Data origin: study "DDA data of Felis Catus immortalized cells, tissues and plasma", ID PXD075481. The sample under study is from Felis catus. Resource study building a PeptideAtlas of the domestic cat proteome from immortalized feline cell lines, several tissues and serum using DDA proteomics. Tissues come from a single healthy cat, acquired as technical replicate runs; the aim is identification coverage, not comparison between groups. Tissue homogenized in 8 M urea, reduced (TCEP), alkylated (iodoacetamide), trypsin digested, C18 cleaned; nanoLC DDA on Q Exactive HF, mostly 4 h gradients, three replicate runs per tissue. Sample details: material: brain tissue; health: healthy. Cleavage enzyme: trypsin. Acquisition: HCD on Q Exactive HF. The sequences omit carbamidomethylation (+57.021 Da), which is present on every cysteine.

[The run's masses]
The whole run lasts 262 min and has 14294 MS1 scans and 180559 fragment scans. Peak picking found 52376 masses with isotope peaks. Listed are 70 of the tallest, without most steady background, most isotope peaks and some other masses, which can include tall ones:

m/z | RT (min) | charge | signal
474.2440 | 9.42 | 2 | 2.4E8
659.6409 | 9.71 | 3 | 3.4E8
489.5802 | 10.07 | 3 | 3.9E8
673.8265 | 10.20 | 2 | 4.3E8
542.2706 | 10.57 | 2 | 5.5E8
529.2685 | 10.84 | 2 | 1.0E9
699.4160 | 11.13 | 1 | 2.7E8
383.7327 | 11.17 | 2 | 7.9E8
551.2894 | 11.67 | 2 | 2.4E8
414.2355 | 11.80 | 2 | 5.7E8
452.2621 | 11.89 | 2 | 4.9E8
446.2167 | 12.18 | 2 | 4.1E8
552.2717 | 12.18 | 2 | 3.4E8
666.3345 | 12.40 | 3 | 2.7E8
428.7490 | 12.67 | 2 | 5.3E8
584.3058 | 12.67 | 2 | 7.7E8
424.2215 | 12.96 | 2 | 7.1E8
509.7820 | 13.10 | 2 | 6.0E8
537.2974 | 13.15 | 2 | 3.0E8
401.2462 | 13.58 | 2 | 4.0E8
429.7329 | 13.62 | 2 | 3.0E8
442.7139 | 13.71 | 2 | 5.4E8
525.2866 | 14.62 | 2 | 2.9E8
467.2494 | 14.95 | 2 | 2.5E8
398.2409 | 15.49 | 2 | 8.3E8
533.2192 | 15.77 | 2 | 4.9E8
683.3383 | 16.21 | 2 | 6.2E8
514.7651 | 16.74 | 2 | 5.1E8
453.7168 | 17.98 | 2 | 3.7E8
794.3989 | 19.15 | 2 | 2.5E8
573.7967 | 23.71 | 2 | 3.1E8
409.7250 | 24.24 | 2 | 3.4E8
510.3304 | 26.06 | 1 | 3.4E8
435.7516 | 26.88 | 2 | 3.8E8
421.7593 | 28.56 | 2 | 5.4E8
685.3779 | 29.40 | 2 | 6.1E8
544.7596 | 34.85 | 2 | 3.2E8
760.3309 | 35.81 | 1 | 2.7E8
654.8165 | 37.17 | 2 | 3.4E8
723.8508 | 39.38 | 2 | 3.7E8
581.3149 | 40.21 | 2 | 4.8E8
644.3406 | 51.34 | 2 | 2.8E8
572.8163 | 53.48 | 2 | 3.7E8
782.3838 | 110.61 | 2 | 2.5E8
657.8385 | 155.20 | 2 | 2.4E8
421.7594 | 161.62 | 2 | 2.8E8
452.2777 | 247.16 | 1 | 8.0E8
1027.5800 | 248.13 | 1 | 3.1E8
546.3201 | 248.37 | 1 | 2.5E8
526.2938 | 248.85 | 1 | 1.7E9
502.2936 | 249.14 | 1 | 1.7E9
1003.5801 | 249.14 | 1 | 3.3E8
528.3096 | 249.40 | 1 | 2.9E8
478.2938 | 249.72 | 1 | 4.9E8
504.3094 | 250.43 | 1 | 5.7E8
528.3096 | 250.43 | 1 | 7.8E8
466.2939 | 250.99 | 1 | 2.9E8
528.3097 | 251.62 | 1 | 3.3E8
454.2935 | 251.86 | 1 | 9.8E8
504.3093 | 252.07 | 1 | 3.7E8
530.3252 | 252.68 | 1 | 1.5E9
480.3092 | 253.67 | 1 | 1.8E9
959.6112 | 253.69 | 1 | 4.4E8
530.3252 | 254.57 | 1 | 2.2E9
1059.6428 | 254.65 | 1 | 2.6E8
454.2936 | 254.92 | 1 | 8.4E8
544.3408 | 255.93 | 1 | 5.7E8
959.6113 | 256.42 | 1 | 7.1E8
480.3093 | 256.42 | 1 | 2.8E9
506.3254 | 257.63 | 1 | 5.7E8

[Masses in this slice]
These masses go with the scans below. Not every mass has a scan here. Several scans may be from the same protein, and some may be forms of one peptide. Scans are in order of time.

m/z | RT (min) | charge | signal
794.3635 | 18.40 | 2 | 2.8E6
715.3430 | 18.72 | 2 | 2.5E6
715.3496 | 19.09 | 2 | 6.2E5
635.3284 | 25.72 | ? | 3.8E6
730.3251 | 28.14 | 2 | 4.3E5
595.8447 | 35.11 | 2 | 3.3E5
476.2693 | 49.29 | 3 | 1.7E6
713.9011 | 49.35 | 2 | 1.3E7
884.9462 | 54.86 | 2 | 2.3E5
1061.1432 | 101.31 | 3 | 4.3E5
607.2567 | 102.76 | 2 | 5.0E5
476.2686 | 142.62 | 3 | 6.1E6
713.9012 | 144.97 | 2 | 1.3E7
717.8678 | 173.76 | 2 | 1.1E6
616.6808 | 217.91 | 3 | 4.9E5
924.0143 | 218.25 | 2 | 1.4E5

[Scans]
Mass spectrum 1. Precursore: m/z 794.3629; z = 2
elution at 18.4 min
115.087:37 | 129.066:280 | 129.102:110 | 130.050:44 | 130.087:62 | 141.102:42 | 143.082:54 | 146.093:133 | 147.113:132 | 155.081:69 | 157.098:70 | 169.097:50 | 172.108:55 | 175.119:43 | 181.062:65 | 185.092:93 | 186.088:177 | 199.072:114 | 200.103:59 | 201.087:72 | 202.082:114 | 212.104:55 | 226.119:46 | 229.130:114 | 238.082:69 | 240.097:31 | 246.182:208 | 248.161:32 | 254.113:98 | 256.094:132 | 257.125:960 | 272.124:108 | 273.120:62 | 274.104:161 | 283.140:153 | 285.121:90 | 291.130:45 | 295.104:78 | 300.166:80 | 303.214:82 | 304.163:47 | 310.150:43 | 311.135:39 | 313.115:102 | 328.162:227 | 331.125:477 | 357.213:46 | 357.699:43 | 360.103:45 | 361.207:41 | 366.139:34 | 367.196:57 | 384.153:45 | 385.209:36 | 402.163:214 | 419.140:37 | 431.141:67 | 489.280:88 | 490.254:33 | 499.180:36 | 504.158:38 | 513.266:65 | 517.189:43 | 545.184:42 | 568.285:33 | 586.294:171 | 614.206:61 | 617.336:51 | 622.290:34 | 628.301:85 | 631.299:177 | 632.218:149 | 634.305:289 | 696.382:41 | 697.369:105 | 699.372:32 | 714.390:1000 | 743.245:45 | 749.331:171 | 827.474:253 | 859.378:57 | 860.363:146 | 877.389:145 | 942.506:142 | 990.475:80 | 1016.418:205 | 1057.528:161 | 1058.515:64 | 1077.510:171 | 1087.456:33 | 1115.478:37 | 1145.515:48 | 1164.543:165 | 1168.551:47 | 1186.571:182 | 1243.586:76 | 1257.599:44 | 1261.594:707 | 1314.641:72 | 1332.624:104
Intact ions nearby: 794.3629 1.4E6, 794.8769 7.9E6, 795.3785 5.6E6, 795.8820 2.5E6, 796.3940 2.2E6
Matched peaks: 147.11: y1 +K, 303.21: y2 +R, 489.28: y4 +GE, 617.34: y5 +Q, 714.39: y6 +P, 827.47: y7 +I, 942.51: y8 +D, 1057.53: y9 +D, 1186.57: y10 +E, 1257.60: y11 +A, 1314.64: y12 +G, 130.05: b1 +(ac)-S, 274.10: b3 +SG, 331.13: b4 +G, 402.16: b5 +A, 129.10: y1-H2O, 130.09: y1-NH3, 696.38: y6-H2O, 697.37: y6-NH3, 1168.55: y10-H2O, 199.07: b2-H2O, 256.09: b3-H2O, 313.12: b4-H2O, 384.15: b5-H2O, 743.25: b8-H2O, 186.09: int GGA, 202.08: int SGG, 273.12: int SGGA, 283.14: int PQG, 360.10: int EDD, 431.14: int AEDD, 568.29: int PQGER
Likeliest peptide: (ac)-SSGGAEDDIPQGERK
Estimated probability: 99%
Protein: Protein SCAI (SCAI, A0ABI7XRX2)
Further peaks fit a co-eluting peptide: AGQAPSSIQDGSEDVK, charge 2, m/z 794.88; its peaks: 129.07: b2, 246.18: y2, 257.13: b3, 328.16: b4, 361.21: y3, 490.25: y4, 634.31: y6, 749.33: y7, 877.39: y8, 990.48: y9, 1077.51: y10, 1164.54: y11, 1261.59: y12, 1332.62: y13

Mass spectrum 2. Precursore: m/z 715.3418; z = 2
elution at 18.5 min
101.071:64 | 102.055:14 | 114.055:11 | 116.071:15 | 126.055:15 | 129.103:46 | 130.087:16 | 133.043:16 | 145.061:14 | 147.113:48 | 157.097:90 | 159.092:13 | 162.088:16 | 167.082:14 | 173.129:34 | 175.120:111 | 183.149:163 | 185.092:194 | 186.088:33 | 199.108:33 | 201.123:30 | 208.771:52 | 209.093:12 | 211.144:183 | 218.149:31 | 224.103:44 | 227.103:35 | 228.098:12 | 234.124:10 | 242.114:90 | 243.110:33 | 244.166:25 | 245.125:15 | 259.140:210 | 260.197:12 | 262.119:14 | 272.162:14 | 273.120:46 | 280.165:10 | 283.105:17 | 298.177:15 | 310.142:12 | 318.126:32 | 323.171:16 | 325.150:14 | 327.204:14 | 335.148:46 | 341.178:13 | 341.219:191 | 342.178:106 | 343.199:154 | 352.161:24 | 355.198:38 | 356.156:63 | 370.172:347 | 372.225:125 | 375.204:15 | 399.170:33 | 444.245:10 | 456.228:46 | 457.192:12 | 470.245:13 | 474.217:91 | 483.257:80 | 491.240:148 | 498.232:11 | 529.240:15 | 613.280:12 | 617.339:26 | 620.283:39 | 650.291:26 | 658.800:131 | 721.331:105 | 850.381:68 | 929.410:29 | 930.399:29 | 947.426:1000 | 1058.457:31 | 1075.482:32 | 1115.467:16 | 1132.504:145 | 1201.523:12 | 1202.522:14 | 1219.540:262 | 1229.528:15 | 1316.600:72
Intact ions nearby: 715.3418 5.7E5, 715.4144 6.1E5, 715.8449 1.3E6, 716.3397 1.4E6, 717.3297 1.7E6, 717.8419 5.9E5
Matched peaks: 175.12: y1 +R, 335.15: y2 +C, 491.24: y4 +GV, 620.28: y5 +E, 721.33: y6 +T, 850.38: y7 +E, 947.43: y8 +P, 474.22: y8²⁺, 1075.48: y9 +Q, 1132.50: y10 +G, 1219.54: y11 +S, 1316.60: y12 +P, 658.80: y12²⁺, 211.14: b2 +IP, 298.18: b3 +S, 355.20: b4 +G, 483.26: b5 +Q, 318.13: y2-NH3, 352.16: y6-H2O²⁺, 929.41: y8-H2O, 930.40: y8-NH3, 1058.46: y9-NH3, 529.24: y9-H2O²⁺, 1201.52: y11-H2O, 1202.52: y11-NH3, 650.29: y12-NH3²⁺, 280.17: b3-H2O, 183.15: a2, 327.20: a4, 129.10: int GV-CO, 145.06: int SG, 157.10: int GV, 167.08: int PS-H2O, 185.09: int PS, 186.09: int GQ, 199.11: int PE-CO, 209.09: int PE-H2O, 224.10: int PSG-H2O, 227.10: int PE, 242.11: int PSG, 273.12: int SGQ, 370.17: int PSGQ, 457.19: int PETE, 613.28: int PETEGV, 101.07: imm Q, 102.06: imm E, 133.04: imm C(cam)
Likeliest peptide: IPSGQPETEGVCR
Estimated probability: 99%
Protein: DHHA2 domain-containing protein (PRUNE1, A0ABI8A360)

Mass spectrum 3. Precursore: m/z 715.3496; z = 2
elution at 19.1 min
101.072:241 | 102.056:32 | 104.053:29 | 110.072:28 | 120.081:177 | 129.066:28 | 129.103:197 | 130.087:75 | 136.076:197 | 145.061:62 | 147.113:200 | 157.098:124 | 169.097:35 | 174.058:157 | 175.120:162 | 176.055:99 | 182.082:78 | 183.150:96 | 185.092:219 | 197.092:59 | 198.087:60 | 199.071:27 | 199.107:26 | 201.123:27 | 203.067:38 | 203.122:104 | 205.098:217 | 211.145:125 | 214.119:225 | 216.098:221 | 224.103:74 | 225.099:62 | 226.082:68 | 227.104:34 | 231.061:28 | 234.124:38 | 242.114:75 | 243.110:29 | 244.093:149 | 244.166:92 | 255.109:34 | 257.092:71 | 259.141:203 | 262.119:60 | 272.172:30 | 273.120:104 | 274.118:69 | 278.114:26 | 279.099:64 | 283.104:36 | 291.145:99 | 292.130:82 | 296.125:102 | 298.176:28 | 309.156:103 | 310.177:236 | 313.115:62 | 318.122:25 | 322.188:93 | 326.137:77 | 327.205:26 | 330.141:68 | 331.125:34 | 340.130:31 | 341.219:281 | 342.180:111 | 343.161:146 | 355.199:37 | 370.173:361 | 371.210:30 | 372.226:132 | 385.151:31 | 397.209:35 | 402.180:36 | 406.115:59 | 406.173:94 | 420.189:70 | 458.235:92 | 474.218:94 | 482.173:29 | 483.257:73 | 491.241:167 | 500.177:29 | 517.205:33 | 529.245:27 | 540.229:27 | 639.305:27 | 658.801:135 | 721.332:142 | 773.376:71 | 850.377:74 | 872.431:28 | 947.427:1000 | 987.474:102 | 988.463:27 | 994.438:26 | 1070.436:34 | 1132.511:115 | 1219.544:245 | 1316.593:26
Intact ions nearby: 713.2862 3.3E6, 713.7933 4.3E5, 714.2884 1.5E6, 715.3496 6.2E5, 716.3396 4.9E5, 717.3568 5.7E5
The same precursor as scan 2. Shared peaks include scan 2's y6, y7, y8, y8²⁺, y10, y11, y12 and y12²⁺.
Matched peaks: 175.12: y1 +R, 491.24: y4 +GVC, 721.33: y6 +TE, 850.38: y7 +E, 947.43: y8 +P, 474.22: y8²⁺, 1132.51: y10 +GQ, 1219.54: y11 +S, 1316.59: y12 +P, 658.80: y12²⁺, 211.15: b2 +IP, 298.18: b3 +S, 355.20: b4 +G, 483.26: b5 +Q, 318.12: y2-NH3, 529.25: y9-H2O²⁺, 183.15: a2, 327.21: a4, 224.10: int PSG-H2O, 242.11: int PSG, 255.11: int SGQ-H2O, 273.12: int SGQ, 370.17: int PSGQ, 101.07: imm Q, 102.06: imm E
Likeliest peptide: IPSGQPETEGVCR
Estimated probability: 99%
Protein: DHHA2 domain-containing protein (PRUNE1, A0ABI8A360)

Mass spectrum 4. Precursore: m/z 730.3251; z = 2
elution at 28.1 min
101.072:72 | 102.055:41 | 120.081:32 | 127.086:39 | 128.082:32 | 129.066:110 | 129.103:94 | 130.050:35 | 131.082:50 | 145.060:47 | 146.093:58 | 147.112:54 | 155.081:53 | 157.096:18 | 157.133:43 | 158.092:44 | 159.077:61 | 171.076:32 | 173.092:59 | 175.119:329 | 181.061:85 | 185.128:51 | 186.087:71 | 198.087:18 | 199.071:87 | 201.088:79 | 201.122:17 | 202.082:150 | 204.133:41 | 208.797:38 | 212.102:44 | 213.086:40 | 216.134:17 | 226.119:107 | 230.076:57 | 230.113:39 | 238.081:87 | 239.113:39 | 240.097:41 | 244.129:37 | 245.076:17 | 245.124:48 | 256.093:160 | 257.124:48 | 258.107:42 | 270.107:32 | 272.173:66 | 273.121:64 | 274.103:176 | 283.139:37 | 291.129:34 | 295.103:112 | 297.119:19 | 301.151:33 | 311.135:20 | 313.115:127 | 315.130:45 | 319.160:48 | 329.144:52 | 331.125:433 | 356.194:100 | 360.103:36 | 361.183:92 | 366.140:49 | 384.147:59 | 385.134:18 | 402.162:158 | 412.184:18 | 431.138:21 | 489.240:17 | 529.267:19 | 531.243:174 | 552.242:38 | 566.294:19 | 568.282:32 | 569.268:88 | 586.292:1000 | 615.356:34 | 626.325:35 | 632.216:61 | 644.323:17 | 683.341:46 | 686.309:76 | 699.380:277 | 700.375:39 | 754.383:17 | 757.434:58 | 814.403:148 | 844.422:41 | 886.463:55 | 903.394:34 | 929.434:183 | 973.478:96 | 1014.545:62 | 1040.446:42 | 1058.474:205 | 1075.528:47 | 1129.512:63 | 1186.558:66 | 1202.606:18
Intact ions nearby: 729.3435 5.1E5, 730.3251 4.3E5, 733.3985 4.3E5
Against scan 1, this peptide measures about 128.08 Da lighter. Shared peaks include that scan's b1, b3, b4 and b5. Shifted by that mass: scan 1's y9 to 929.43 (y8 here), y10 to 1058.47 (y9 here), y11 to 1129.51 (y10 here).
Matched peaks: 175.12: y1 +R, 361.18: y3 +GE, 489.24: y4 +Q, 586.29: y5 +P, 699.38: y6 +I, 814.40: y7 +D, 929.43: y8 +D, 1058.47: y9 +E, 1129.51: y10 +A, 130.05: b1 +(ac)-S, 274.10: b3 +SG, 331.13: b4 +G, 402.16: b5 +A, 158.09: y1-NH3, 568.28: y5-H2O, 569.27: y5-NH3, 199.07: b2-H2O, 256.09: b3-H2O, 313.12: b4-H2O, 102.06: a1, 129.07: int GA, 145.06: int SG, 173.09: int AE-CO, 186.09: int QG, 201.09: int AE, 202.08: int SGG, 226.12: int PQ, 240.10: int GAE-H2O, 245.08: int ED, 258.11: int GAE, 273.12: int SGGA, 283.14: int PQG, 297.12: int QGE-H2O, 315.13: int QGE, 360.10: int EDD, 412.18: int PQGE, 431.14: int AEDD, 101.07: imm Q
Likeliest peptide: (ac)-SSGGAEDDIPQGER
Estimated probability: 99%
Protein: Protein SCAI (SCAI, A0ABI7XRX2)

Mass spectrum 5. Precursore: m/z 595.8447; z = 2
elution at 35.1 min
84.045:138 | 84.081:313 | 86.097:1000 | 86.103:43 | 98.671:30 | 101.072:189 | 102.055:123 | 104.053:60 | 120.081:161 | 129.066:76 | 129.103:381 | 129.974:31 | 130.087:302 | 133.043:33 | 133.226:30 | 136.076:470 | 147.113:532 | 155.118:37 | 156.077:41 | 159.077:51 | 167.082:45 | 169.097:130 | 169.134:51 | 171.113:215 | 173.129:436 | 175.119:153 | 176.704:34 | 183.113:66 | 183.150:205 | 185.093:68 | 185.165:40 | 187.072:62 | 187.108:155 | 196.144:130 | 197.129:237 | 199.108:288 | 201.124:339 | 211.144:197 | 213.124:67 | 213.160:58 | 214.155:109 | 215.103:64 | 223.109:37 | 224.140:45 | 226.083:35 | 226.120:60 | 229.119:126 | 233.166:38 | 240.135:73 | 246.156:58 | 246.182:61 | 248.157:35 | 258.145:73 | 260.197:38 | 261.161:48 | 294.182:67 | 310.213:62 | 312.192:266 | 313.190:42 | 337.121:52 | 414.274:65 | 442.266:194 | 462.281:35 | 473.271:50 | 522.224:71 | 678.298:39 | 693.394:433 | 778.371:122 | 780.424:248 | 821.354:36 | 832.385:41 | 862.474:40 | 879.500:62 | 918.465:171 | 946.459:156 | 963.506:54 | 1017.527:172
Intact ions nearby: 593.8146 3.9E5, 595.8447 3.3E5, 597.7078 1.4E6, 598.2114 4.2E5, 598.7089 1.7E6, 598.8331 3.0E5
Matched peaks: 147.11: y1 +K, 442.27: y4 +PPT, 693.39: y7 +PPG, 780.42: y8 +S, 879.50: y9 +V, 199.11: b2 +TP, 312.19: b3 +L, 129.10: y1-H2O, 130.09: y1-NH3, 862.47: y9-NH3, 294.18: b3-H2O, 171.11: a2, 310.21: int PLV, 84.08: imm K-NH3, 86.10: imm L/I
Likeliest peptide: TPLVSPPGPPTK
Estimated probability: 99%
Protein: WH2 domain-containing protein (WIPF3, A0ABI7XI01)

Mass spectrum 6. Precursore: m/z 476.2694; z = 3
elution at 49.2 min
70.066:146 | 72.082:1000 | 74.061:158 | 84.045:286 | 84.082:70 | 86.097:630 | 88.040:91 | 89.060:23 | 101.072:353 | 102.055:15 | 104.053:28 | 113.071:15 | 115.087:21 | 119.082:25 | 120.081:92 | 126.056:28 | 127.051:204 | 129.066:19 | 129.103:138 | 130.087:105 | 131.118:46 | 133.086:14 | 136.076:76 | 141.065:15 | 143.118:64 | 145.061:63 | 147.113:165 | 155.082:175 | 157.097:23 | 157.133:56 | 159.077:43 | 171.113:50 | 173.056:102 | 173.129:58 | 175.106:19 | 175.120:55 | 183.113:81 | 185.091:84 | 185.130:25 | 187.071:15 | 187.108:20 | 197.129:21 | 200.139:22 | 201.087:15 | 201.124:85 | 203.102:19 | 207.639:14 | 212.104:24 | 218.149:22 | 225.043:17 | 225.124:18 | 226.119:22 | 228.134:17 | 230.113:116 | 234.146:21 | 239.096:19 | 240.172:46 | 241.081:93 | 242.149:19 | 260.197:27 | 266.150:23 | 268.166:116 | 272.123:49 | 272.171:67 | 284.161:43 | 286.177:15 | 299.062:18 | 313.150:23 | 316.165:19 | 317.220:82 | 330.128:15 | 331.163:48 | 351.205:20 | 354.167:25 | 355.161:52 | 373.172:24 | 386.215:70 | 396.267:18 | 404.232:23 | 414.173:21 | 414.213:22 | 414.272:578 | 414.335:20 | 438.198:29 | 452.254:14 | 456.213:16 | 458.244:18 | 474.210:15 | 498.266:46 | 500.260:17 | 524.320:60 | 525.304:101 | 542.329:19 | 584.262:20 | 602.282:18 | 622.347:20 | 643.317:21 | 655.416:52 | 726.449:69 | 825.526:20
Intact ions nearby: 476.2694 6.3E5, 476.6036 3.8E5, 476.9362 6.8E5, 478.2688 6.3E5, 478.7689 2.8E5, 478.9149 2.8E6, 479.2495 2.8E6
Matched peaks: 147.11: y1 +K, 74.06: y1²⁺, 260.20: y2 +L, 317.22: y3 +G, 414.27: y4 +P, 207.64: y4²⁺, 542.33: y5 +Q, 655.42: y6 +L, 726.45: y7 +A, 825.53: y8 +V, 173.06: b2 +GD, 272.12: b3 +V, 373.17: b4 +T, 602.28: b6 +TQ, 129.10: y1-H2O, 130.09: y1-NH3, 525.30: y5-NH3, 355.16: b4-H2O, 456.21: b5-H2O, 584.26: b6-H2O, 145.06: a2, 143.12: int VA-CO, 155.08: int PG, 157.13: int AL-CO, 171.11: int VA, 173.13: int VT-CO, 183.11: int VT-H2O, 185.09: int TT-H2O, 185.13: int AL, 200.14: int QV-CO, 201.12: int VT, 203.10: int TT, 212.10: int TQ-H2O, 226.12: int QP, 228.13: int QV, 230.11: int TQ, 242.15: int LQ, 268.17: int PGL, 313.15: int TTQ-H2O, 331.16: int TTQ, 70.07: imm P, 72.08: imm V, 84.05: imm Q-NH3, 84.08: imm K-NH3, 86.10: imm L/I, 88.04: imm D, 101.07: imm Q
Likeliest peptide: GDVTTQVALQPGLK
Estimated probability: 99%
Protein: Superoxide dismutase (SOD2, A0ABI7Z3P6)

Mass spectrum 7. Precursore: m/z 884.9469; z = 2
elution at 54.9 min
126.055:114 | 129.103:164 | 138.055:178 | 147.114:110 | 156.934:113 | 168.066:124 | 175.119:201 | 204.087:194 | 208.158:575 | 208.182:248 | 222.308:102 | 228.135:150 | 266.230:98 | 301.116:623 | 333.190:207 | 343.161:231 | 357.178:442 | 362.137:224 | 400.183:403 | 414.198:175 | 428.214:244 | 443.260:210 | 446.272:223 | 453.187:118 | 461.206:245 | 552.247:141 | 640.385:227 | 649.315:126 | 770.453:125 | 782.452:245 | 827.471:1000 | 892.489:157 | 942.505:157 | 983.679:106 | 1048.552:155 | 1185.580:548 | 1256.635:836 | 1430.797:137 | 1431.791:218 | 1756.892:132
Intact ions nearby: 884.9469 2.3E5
Matched peaks: 175.12: y1 +R, 333.19: y3 +TG, 446.27: y4 +L, 770.45: y7 +PQV, 827.47: y8 +G, 942.51: y9 +D, 1185.58: y11 +NE, 1256.64: y12 +A, 228.14: b2 +IN, 343.16: b3 +D, 414.20: b4 +A, 301.12: int NDA, 357.18: int DAVA, 400.18: int NDAV
Likeliest peptide: INDAVANEDGPQVLTGR
Estimated probability: 99%
Protein: DDHD domain-containing protein (PITPNM2, A0ABI7YIF5)

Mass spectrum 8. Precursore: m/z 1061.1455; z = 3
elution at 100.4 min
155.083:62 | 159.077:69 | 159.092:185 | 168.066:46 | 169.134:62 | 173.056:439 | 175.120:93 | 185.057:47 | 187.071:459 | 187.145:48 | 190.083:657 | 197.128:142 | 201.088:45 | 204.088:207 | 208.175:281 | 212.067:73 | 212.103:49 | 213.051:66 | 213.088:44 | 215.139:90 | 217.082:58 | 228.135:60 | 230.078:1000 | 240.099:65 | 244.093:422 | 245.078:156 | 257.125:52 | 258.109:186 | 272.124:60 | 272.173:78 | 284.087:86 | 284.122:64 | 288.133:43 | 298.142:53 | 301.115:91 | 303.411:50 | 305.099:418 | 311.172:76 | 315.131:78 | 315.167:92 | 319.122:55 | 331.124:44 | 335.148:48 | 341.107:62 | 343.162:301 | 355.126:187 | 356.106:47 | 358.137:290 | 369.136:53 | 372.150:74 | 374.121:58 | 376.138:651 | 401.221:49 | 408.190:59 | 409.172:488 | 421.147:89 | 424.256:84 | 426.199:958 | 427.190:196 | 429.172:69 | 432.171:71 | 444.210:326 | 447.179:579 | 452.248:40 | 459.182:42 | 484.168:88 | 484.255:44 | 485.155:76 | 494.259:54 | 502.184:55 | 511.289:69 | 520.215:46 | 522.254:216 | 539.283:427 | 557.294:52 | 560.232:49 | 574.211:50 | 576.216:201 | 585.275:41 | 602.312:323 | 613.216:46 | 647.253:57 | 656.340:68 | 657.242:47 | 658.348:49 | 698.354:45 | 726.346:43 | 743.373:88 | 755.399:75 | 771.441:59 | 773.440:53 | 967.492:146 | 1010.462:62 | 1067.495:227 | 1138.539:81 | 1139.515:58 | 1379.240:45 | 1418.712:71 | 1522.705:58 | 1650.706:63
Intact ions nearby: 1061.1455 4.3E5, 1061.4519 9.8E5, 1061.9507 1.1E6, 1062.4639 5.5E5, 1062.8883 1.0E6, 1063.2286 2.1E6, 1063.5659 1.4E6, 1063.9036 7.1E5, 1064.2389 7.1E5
Matched peaks: 175.12: y1 +R, 335.15: y2 +C, 602.31: y5 +PAV, 1010.46: y9, 1067.50: y10 +G, 1138.54: y11 +A, 726.35: y16²⁺, 1522.71: y17 +A, 305.10: b2 +(ac)-MM, 376.14: b3 +A, 447.18: b4 +A, 576.22: b5 +E, 647.25: b6 +A, 585.28: y5-NH3
Likeliest peptide: (ac)-MMAAEAGSEEGGPVTAGAAGGGAAAGSSAYPAVCR
Estimated probability: 90%
Protein: RAS p21 protein activator 1 (RASA1, A0ABI7YJ54)

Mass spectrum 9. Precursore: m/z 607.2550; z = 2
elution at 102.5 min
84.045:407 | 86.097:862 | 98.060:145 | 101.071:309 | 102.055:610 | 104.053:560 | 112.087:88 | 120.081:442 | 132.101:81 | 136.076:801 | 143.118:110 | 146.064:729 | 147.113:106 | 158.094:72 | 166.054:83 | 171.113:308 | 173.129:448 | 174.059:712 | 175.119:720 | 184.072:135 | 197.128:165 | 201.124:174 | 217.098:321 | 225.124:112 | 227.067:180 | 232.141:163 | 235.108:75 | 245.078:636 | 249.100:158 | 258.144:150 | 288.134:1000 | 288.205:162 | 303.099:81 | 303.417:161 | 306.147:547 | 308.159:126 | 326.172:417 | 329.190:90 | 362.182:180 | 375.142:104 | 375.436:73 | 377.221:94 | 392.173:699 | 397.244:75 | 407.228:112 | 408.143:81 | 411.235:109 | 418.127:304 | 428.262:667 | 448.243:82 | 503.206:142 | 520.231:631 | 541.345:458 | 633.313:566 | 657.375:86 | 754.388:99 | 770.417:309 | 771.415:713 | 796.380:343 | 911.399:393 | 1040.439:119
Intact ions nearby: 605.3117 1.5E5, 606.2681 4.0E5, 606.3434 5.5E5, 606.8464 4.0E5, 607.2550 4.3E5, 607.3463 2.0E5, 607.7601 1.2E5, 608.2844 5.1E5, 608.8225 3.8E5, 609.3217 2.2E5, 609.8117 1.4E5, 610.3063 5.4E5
Matched peaks: 175.12: y1 +R, 392.17: y3 +GC, 520.23: y4 +Q, 633.31: y5 +L, 796.38: y6 +Y, 911.40: y7 +D, 1040.44: y8 +E, 174.06: b1 +(ac)-M, 303.10: b2 +E, 418.13: b3 +D, 158.09: y1-NH3, 375.14: y3-NH3, 503.21: y4-NH3, 146.06: a1, 227.07: int ED-H2O, 245.08: int ED, 84.05: imm E-H2O, 86.10: imm L/I, 101.07: imm Q, 102.06: imm E, 104.05: imm M, 112.09: imm R-NH3, 136.08: imm Y
Likeliest peptide: (ac)-MEDYLQGCR
Estimated probability: 99%
Protein: DHHA2 domain-containing protein (PRUNE1, A0ABI8A360)

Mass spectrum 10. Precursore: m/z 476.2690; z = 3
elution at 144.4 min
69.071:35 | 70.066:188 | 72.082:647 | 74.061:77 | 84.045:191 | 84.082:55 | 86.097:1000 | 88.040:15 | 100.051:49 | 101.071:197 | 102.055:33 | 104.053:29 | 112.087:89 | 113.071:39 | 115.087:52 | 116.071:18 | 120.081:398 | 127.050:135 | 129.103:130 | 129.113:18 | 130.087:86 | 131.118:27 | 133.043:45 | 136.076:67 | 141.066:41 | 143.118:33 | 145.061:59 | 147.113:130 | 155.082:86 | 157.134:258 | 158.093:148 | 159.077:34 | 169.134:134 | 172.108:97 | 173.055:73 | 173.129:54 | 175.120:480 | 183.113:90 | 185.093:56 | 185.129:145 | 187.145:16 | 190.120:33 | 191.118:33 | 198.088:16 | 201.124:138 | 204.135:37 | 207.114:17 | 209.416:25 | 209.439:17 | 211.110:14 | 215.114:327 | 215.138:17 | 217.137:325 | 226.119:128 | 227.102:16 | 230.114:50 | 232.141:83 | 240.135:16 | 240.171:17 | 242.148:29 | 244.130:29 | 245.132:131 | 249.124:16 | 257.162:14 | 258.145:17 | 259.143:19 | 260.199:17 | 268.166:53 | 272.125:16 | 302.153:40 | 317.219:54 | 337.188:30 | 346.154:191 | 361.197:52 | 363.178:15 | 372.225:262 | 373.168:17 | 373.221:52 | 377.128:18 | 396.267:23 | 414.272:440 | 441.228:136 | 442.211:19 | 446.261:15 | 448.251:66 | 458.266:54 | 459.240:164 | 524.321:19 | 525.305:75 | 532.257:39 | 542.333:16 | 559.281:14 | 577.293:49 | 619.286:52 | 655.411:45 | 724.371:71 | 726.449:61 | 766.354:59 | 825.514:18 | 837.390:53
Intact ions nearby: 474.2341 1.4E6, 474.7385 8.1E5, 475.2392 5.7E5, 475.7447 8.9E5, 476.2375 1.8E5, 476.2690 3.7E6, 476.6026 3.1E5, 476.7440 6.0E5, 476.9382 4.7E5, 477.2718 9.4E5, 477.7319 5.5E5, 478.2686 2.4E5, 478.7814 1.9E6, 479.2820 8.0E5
The same precursor as scan 6, but 95 min later. The peaks in common include that scan's y1²⁺, y2, y3, y4, y5, y6, y7 and y8.
Matched peaks: 147.11: y1 +K, 74.06: y1²⁺, 260.20: y2 +L, 317.22: y3 +G, 414.27: y4 +P, 542.33: y5 +Q, 655.41: y6 +L, 726.45: y7 +A, 825.51: y8 +V, 173.06: b2 +GD, 272.13: b3 +V, 373.17: b4 +T, 129.10: y1-H2O, 130.09: y1-NH3, 525.31: y5-NH3, 145.06: a2, 244.13: a3, 268.17: int PGL, 70.07: imm P, 72.08: imm V, 84.05: imm Q-NH3, 84.08: imm K-NH3, 86.10: imm L/I, 88.04: imm D, 101.07: imm Q
Likeliest peptide: GDVTTQVALQPGLK
Estimated probability: 99%
Protein: Superoxide dismutase (SOD2, A0ABI7Z3P6)
Further peaks fit a co-eluting peptide: IAFSCPQK, charge 2, m/z 475.74; its peaks: 185.13: b2, 372.23: y3, 532.26: y4, 619.29: y5, 766.35: y6, 837.39: y7

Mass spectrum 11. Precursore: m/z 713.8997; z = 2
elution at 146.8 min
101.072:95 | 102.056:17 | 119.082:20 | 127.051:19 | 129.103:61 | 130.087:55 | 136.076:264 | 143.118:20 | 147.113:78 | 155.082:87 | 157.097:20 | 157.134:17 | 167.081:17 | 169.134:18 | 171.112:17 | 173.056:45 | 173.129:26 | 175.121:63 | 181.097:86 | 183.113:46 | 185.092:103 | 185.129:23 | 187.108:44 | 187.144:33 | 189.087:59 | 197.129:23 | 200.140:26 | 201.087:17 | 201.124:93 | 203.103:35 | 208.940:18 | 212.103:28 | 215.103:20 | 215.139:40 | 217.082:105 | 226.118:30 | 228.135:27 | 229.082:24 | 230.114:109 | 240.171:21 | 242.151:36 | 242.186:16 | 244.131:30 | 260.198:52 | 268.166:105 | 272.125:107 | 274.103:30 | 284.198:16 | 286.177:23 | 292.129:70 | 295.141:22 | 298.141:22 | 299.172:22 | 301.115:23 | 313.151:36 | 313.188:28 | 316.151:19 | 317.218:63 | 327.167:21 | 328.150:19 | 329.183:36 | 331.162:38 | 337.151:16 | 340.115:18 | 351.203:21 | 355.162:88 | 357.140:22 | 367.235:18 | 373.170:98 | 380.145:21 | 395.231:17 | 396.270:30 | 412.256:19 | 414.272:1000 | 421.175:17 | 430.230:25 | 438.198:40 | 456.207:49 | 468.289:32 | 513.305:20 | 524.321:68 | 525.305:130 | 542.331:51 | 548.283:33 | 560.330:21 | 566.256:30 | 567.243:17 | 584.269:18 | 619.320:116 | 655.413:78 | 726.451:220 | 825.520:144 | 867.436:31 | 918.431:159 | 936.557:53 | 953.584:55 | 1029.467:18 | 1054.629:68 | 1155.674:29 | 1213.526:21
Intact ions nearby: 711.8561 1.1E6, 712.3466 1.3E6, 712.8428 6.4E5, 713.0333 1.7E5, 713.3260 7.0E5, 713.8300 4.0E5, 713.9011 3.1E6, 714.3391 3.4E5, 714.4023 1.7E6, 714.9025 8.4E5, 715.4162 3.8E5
The same neutral mass as scan 10, at another charge, but 2 min later. The peaks in common include scan 10's y1, y2, y3, y4, y5, y6, y7 and y8.
Matched peaks: 147.11: y1 +K, 260.20: y2 +L, 317.22: y3 +G, 414.27: y4 +P, 542.33: y5 +Q, 655.41: y6 +L, 726.45: y7 +A, 825.52: y8 +V, 953.58: y9 +Q, 1054.63: y10 +T, 1155.67: y11 +T, 173.06: b2 +GD, 272.13: b3 +V, 373.17: b4 +T, 129.10: y1-H2O, 130.09: y1-NH3, 242.19: y2-H2O, 525.31: y5-NH3, 936.56: y9-NH3, 355.16: b4-H2O, 456.21: b5-H2O, 584.27: b6-H2O, 244.13: a3, 143.12: int VA-CO, 155.08: int PG, 157.13: int AL-CO, 171.11: int VA, 173.13: int VT-CO, 183.11: int VT-H2O, 185.09: int TT-H2O, 185.13: int AL, 187.11: int DV-CO, 200.14: int QV-CO, 201.12: int VT, 203.10: int TT, 212.10: int TQ-H2O, 215.10: int DV, 226.12: int QP, 228.14: int QV, 230.11: int TQ, 242.15: int LQ, 268.17: int PGL, 284.20: int VAL, 298.14: int DVT-H2O, 299.17: int QVA, 313.15: int TTQ-H2O, 313.19: int ALQ, 316.15: int DVT, 329.18: int TQV, 331.16: int TTQ, 412.26: int QVAL, 430.23: int VTTQ, 101.07: imm Q
Likeliest peptide: GDVTTQVALQPGLK
Estimated probability: 99%
Protein: Superoxide dismutase (SOD2, A0ABI7Z3P6)

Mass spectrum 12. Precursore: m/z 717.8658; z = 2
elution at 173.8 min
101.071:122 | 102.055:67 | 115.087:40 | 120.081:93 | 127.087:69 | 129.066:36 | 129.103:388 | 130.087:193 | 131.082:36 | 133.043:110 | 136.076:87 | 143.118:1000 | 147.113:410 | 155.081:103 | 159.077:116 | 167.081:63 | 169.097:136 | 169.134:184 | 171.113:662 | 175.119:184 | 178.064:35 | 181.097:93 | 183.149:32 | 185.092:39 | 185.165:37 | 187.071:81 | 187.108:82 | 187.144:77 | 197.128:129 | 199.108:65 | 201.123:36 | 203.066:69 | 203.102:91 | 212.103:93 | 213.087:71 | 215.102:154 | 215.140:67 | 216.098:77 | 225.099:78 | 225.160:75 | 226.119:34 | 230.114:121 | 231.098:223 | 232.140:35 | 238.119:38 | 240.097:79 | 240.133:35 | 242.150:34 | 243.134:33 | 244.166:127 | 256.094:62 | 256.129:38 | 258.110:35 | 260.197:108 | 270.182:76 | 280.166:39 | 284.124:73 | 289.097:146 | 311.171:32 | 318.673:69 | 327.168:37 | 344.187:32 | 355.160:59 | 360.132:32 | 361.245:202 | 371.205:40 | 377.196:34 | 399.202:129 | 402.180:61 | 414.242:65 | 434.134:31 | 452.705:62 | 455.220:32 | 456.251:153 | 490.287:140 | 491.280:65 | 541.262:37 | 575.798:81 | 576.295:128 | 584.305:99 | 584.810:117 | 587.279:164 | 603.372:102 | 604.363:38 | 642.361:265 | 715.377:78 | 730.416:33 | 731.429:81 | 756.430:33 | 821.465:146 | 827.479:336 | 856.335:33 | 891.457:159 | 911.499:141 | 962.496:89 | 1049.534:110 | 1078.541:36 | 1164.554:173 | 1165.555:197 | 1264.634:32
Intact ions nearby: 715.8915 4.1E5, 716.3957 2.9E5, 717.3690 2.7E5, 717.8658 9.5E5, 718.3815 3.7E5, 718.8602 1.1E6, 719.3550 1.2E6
Matched peaks: 147.11: y1 +K, 260.20: y2 +L, 361.25: y3 +T, 490.29: y4 +E, 603.37: y5 +L, 731.43: y6 +Q, 891.46: y7 +C, 962.50: y8 +A, 1049.53: y9 +S, 1164.55: y10 +D, 171.11: b2 +GL, 270.18: b3 +V, 129.10: y1-H2O, 130.09: y1-NH3, 143.12: a2, 360.13: int ACQ, 402.18: int CQL, 434.13: int DSAC, 101.07: imm Q, 102.06: imm E, 133.04: imm C(cam), 1165.56: y10 iso1
Likeliest peptide: GLVDSACQLETLK at M+1
Estimated probability: 90%
Protein: Ribonuclease inhibitor (RNH1, A0ABI7W5Q9)

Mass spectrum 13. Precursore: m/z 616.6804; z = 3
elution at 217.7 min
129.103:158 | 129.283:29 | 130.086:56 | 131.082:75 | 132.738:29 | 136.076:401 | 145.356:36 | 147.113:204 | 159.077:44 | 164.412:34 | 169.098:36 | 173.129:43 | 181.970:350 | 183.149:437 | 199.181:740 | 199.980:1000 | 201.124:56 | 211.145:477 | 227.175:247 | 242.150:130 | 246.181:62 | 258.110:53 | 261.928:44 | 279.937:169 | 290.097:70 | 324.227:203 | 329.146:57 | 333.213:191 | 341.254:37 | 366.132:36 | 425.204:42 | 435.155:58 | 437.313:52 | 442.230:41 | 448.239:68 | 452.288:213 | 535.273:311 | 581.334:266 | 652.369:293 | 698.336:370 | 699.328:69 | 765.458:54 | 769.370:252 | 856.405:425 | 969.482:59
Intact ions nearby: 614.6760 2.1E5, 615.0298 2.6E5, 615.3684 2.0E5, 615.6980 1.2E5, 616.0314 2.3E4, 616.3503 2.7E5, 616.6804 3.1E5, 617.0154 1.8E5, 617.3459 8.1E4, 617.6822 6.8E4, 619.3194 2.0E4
Matched peaks: 147.11: y1 +K, 246.18: y2 +V, 333.21: y3 +S, 448.24: y4 +D, 535.27: y5 +S, 698.34: y6 +Y, 769.37: y7 +A, 856.41: y8 +S, 969.48: y9 +L, 227.18: b2 +LL, 324.23: b3 +P, 437.31: b4 +L, 129.10: y1-H2O, 130.09: y1-NH3, 199.18: a2, 131.08: int SA-CO, 159.08: int SA, 173.13: int LS-CO, 183.15: int LP-CO, 201.12: int LS, 211.15: int LP, 242.15: int LQ, 258.11: int QE, 290.10: int SDS, 329.15: int QEA, 366.13: int YSD, 442.23: int LQEA, 452.29: int PLLQ, 652.37: int PLLQEA, 136.08: imm Y
Likeliest peptide: LLPLLQEALSAYSDSVK at M+1
Estimated probability: 98%
Protein: DHHA2 domain-containing protein (PRUNE1, A0ABI8A360)

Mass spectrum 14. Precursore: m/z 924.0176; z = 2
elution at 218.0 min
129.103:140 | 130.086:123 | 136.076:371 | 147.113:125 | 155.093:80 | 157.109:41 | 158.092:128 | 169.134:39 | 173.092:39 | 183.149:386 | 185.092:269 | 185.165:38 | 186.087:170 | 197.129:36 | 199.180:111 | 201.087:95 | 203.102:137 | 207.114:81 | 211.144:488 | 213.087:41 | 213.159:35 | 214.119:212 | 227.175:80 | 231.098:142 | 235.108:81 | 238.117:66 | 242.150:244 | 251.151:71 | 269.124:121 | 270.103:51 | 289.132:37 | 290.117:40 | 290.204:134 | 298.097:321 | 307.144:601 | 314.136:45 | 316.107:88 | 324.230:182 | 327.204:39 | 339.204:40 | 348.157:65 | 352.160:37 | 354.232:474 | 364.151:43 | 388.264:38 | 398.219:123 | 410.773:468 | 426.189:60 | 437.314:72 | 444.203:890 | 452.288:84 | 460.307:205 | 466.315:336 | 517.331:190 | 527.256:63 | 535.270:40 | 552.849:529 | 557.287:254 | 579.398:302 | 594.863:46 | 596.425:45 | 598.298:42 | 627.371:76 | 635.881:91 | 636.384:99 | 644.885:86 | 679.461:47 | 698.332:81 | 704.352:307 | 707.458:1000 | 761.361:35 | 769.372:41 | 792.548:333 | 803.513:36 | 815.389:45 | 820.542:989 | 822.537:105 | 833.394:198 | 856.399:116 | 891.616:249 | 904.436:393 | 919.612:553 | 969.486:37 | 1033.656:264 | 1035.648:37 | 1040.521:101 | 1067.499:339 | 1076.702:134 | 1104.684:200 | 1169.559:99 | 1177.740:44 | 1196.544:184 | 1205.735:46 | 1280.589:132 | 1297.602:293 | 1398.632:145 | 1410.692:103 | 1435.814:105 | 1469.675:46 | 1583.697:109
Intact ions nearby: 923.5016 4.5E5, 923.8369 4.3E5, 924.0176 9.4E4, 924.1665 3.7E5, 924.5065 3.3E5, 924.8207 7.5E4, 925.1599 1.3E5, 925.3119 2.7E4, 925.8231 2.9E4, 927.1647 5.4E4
Matched peaks: 147.11: y1 +K, 535.27: y5, 698.33: y6 +Y, 769.37: y7 +A, 856.40: y8 +S, 969.49: y9 +L, 1040.52: y10 +A, 1169.56: y11 +E, 1297.60: y12 +Q, 1410.69: y13 +L, 227.18: b2 +LL, 324.23: b3 +P, 437.31: b4 +L, 129.10: y1-H2O, 130.09: y1-NH3, 1280.59: y12-NH3, 199.18: a2, 136.08: imm Y
Likeliest peptide: LLPLLQEALSAYSDSVK
Estimated probability: 90%
Protein: DHHA2 domain-containing protein (PRUNE1, A0ABI8A360)

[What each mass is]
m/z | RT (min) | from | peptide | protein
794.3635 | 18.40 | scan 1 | (ac)-SSGGAEDDIPQGERK | SCAI
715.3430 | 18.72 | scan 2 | IPSGQPETEGVCR | PRUNE1
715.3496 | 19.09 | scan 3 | IPSGQPETEGVCR | PRUNE1
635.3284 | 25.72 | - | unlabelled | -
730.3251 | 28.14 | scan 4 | (ac)-SSGGAEDDIPQGER | SCAI
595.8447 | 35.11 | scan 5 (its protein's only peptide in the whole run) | TPLVSPPGPPTK | WIPF3 (rests on one peptide)
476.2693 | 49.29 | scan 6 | GDVTTQVALQPGLK | SOD2
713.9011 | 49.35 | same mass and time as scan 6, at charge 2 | GDVTTQVALQPGLK | SOD2
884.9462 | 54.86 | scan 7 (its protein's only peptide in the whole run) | INDAVANEDGPQVLTGR | PITPNM2 (rests on one peptide)
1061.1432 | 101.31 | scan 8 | (ac)-MMAAEAGSEEGGPVTAGAAGGGAAAGSSAYPAVCR | RASA1
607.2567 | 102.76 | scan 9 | (ac)-MEDYLQGCR | PRUNE1
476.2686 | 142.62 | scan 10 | GDVTTQVALQPGLK | SOD2
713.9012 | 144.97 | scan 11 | GDVTTQVALQPGLK | SOD2
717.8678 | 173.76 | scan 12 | GLVDSACQLETLK at M+1 | RNH1
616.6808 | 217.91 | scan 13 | LLPLLQEALSAYSDSVK at M+1 | PRUNE1
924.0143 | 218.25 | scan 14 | LLPLLQEALSAYSDSVK | PRUNE1

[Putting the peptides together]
- Scans 1 and 4: 2 peptides of Protein SCAI (SCAI, A0ABI7XRX2). These scans cover residues 2-16 of its 565 residues.
- Scans 2, 3, 9, 13 and 14: 3 peptides of DHHA2 domain-containing protein (PRUNE1, A0ABI8A360). These scans cover residues 1-9 and 351-380 of its 453 residues.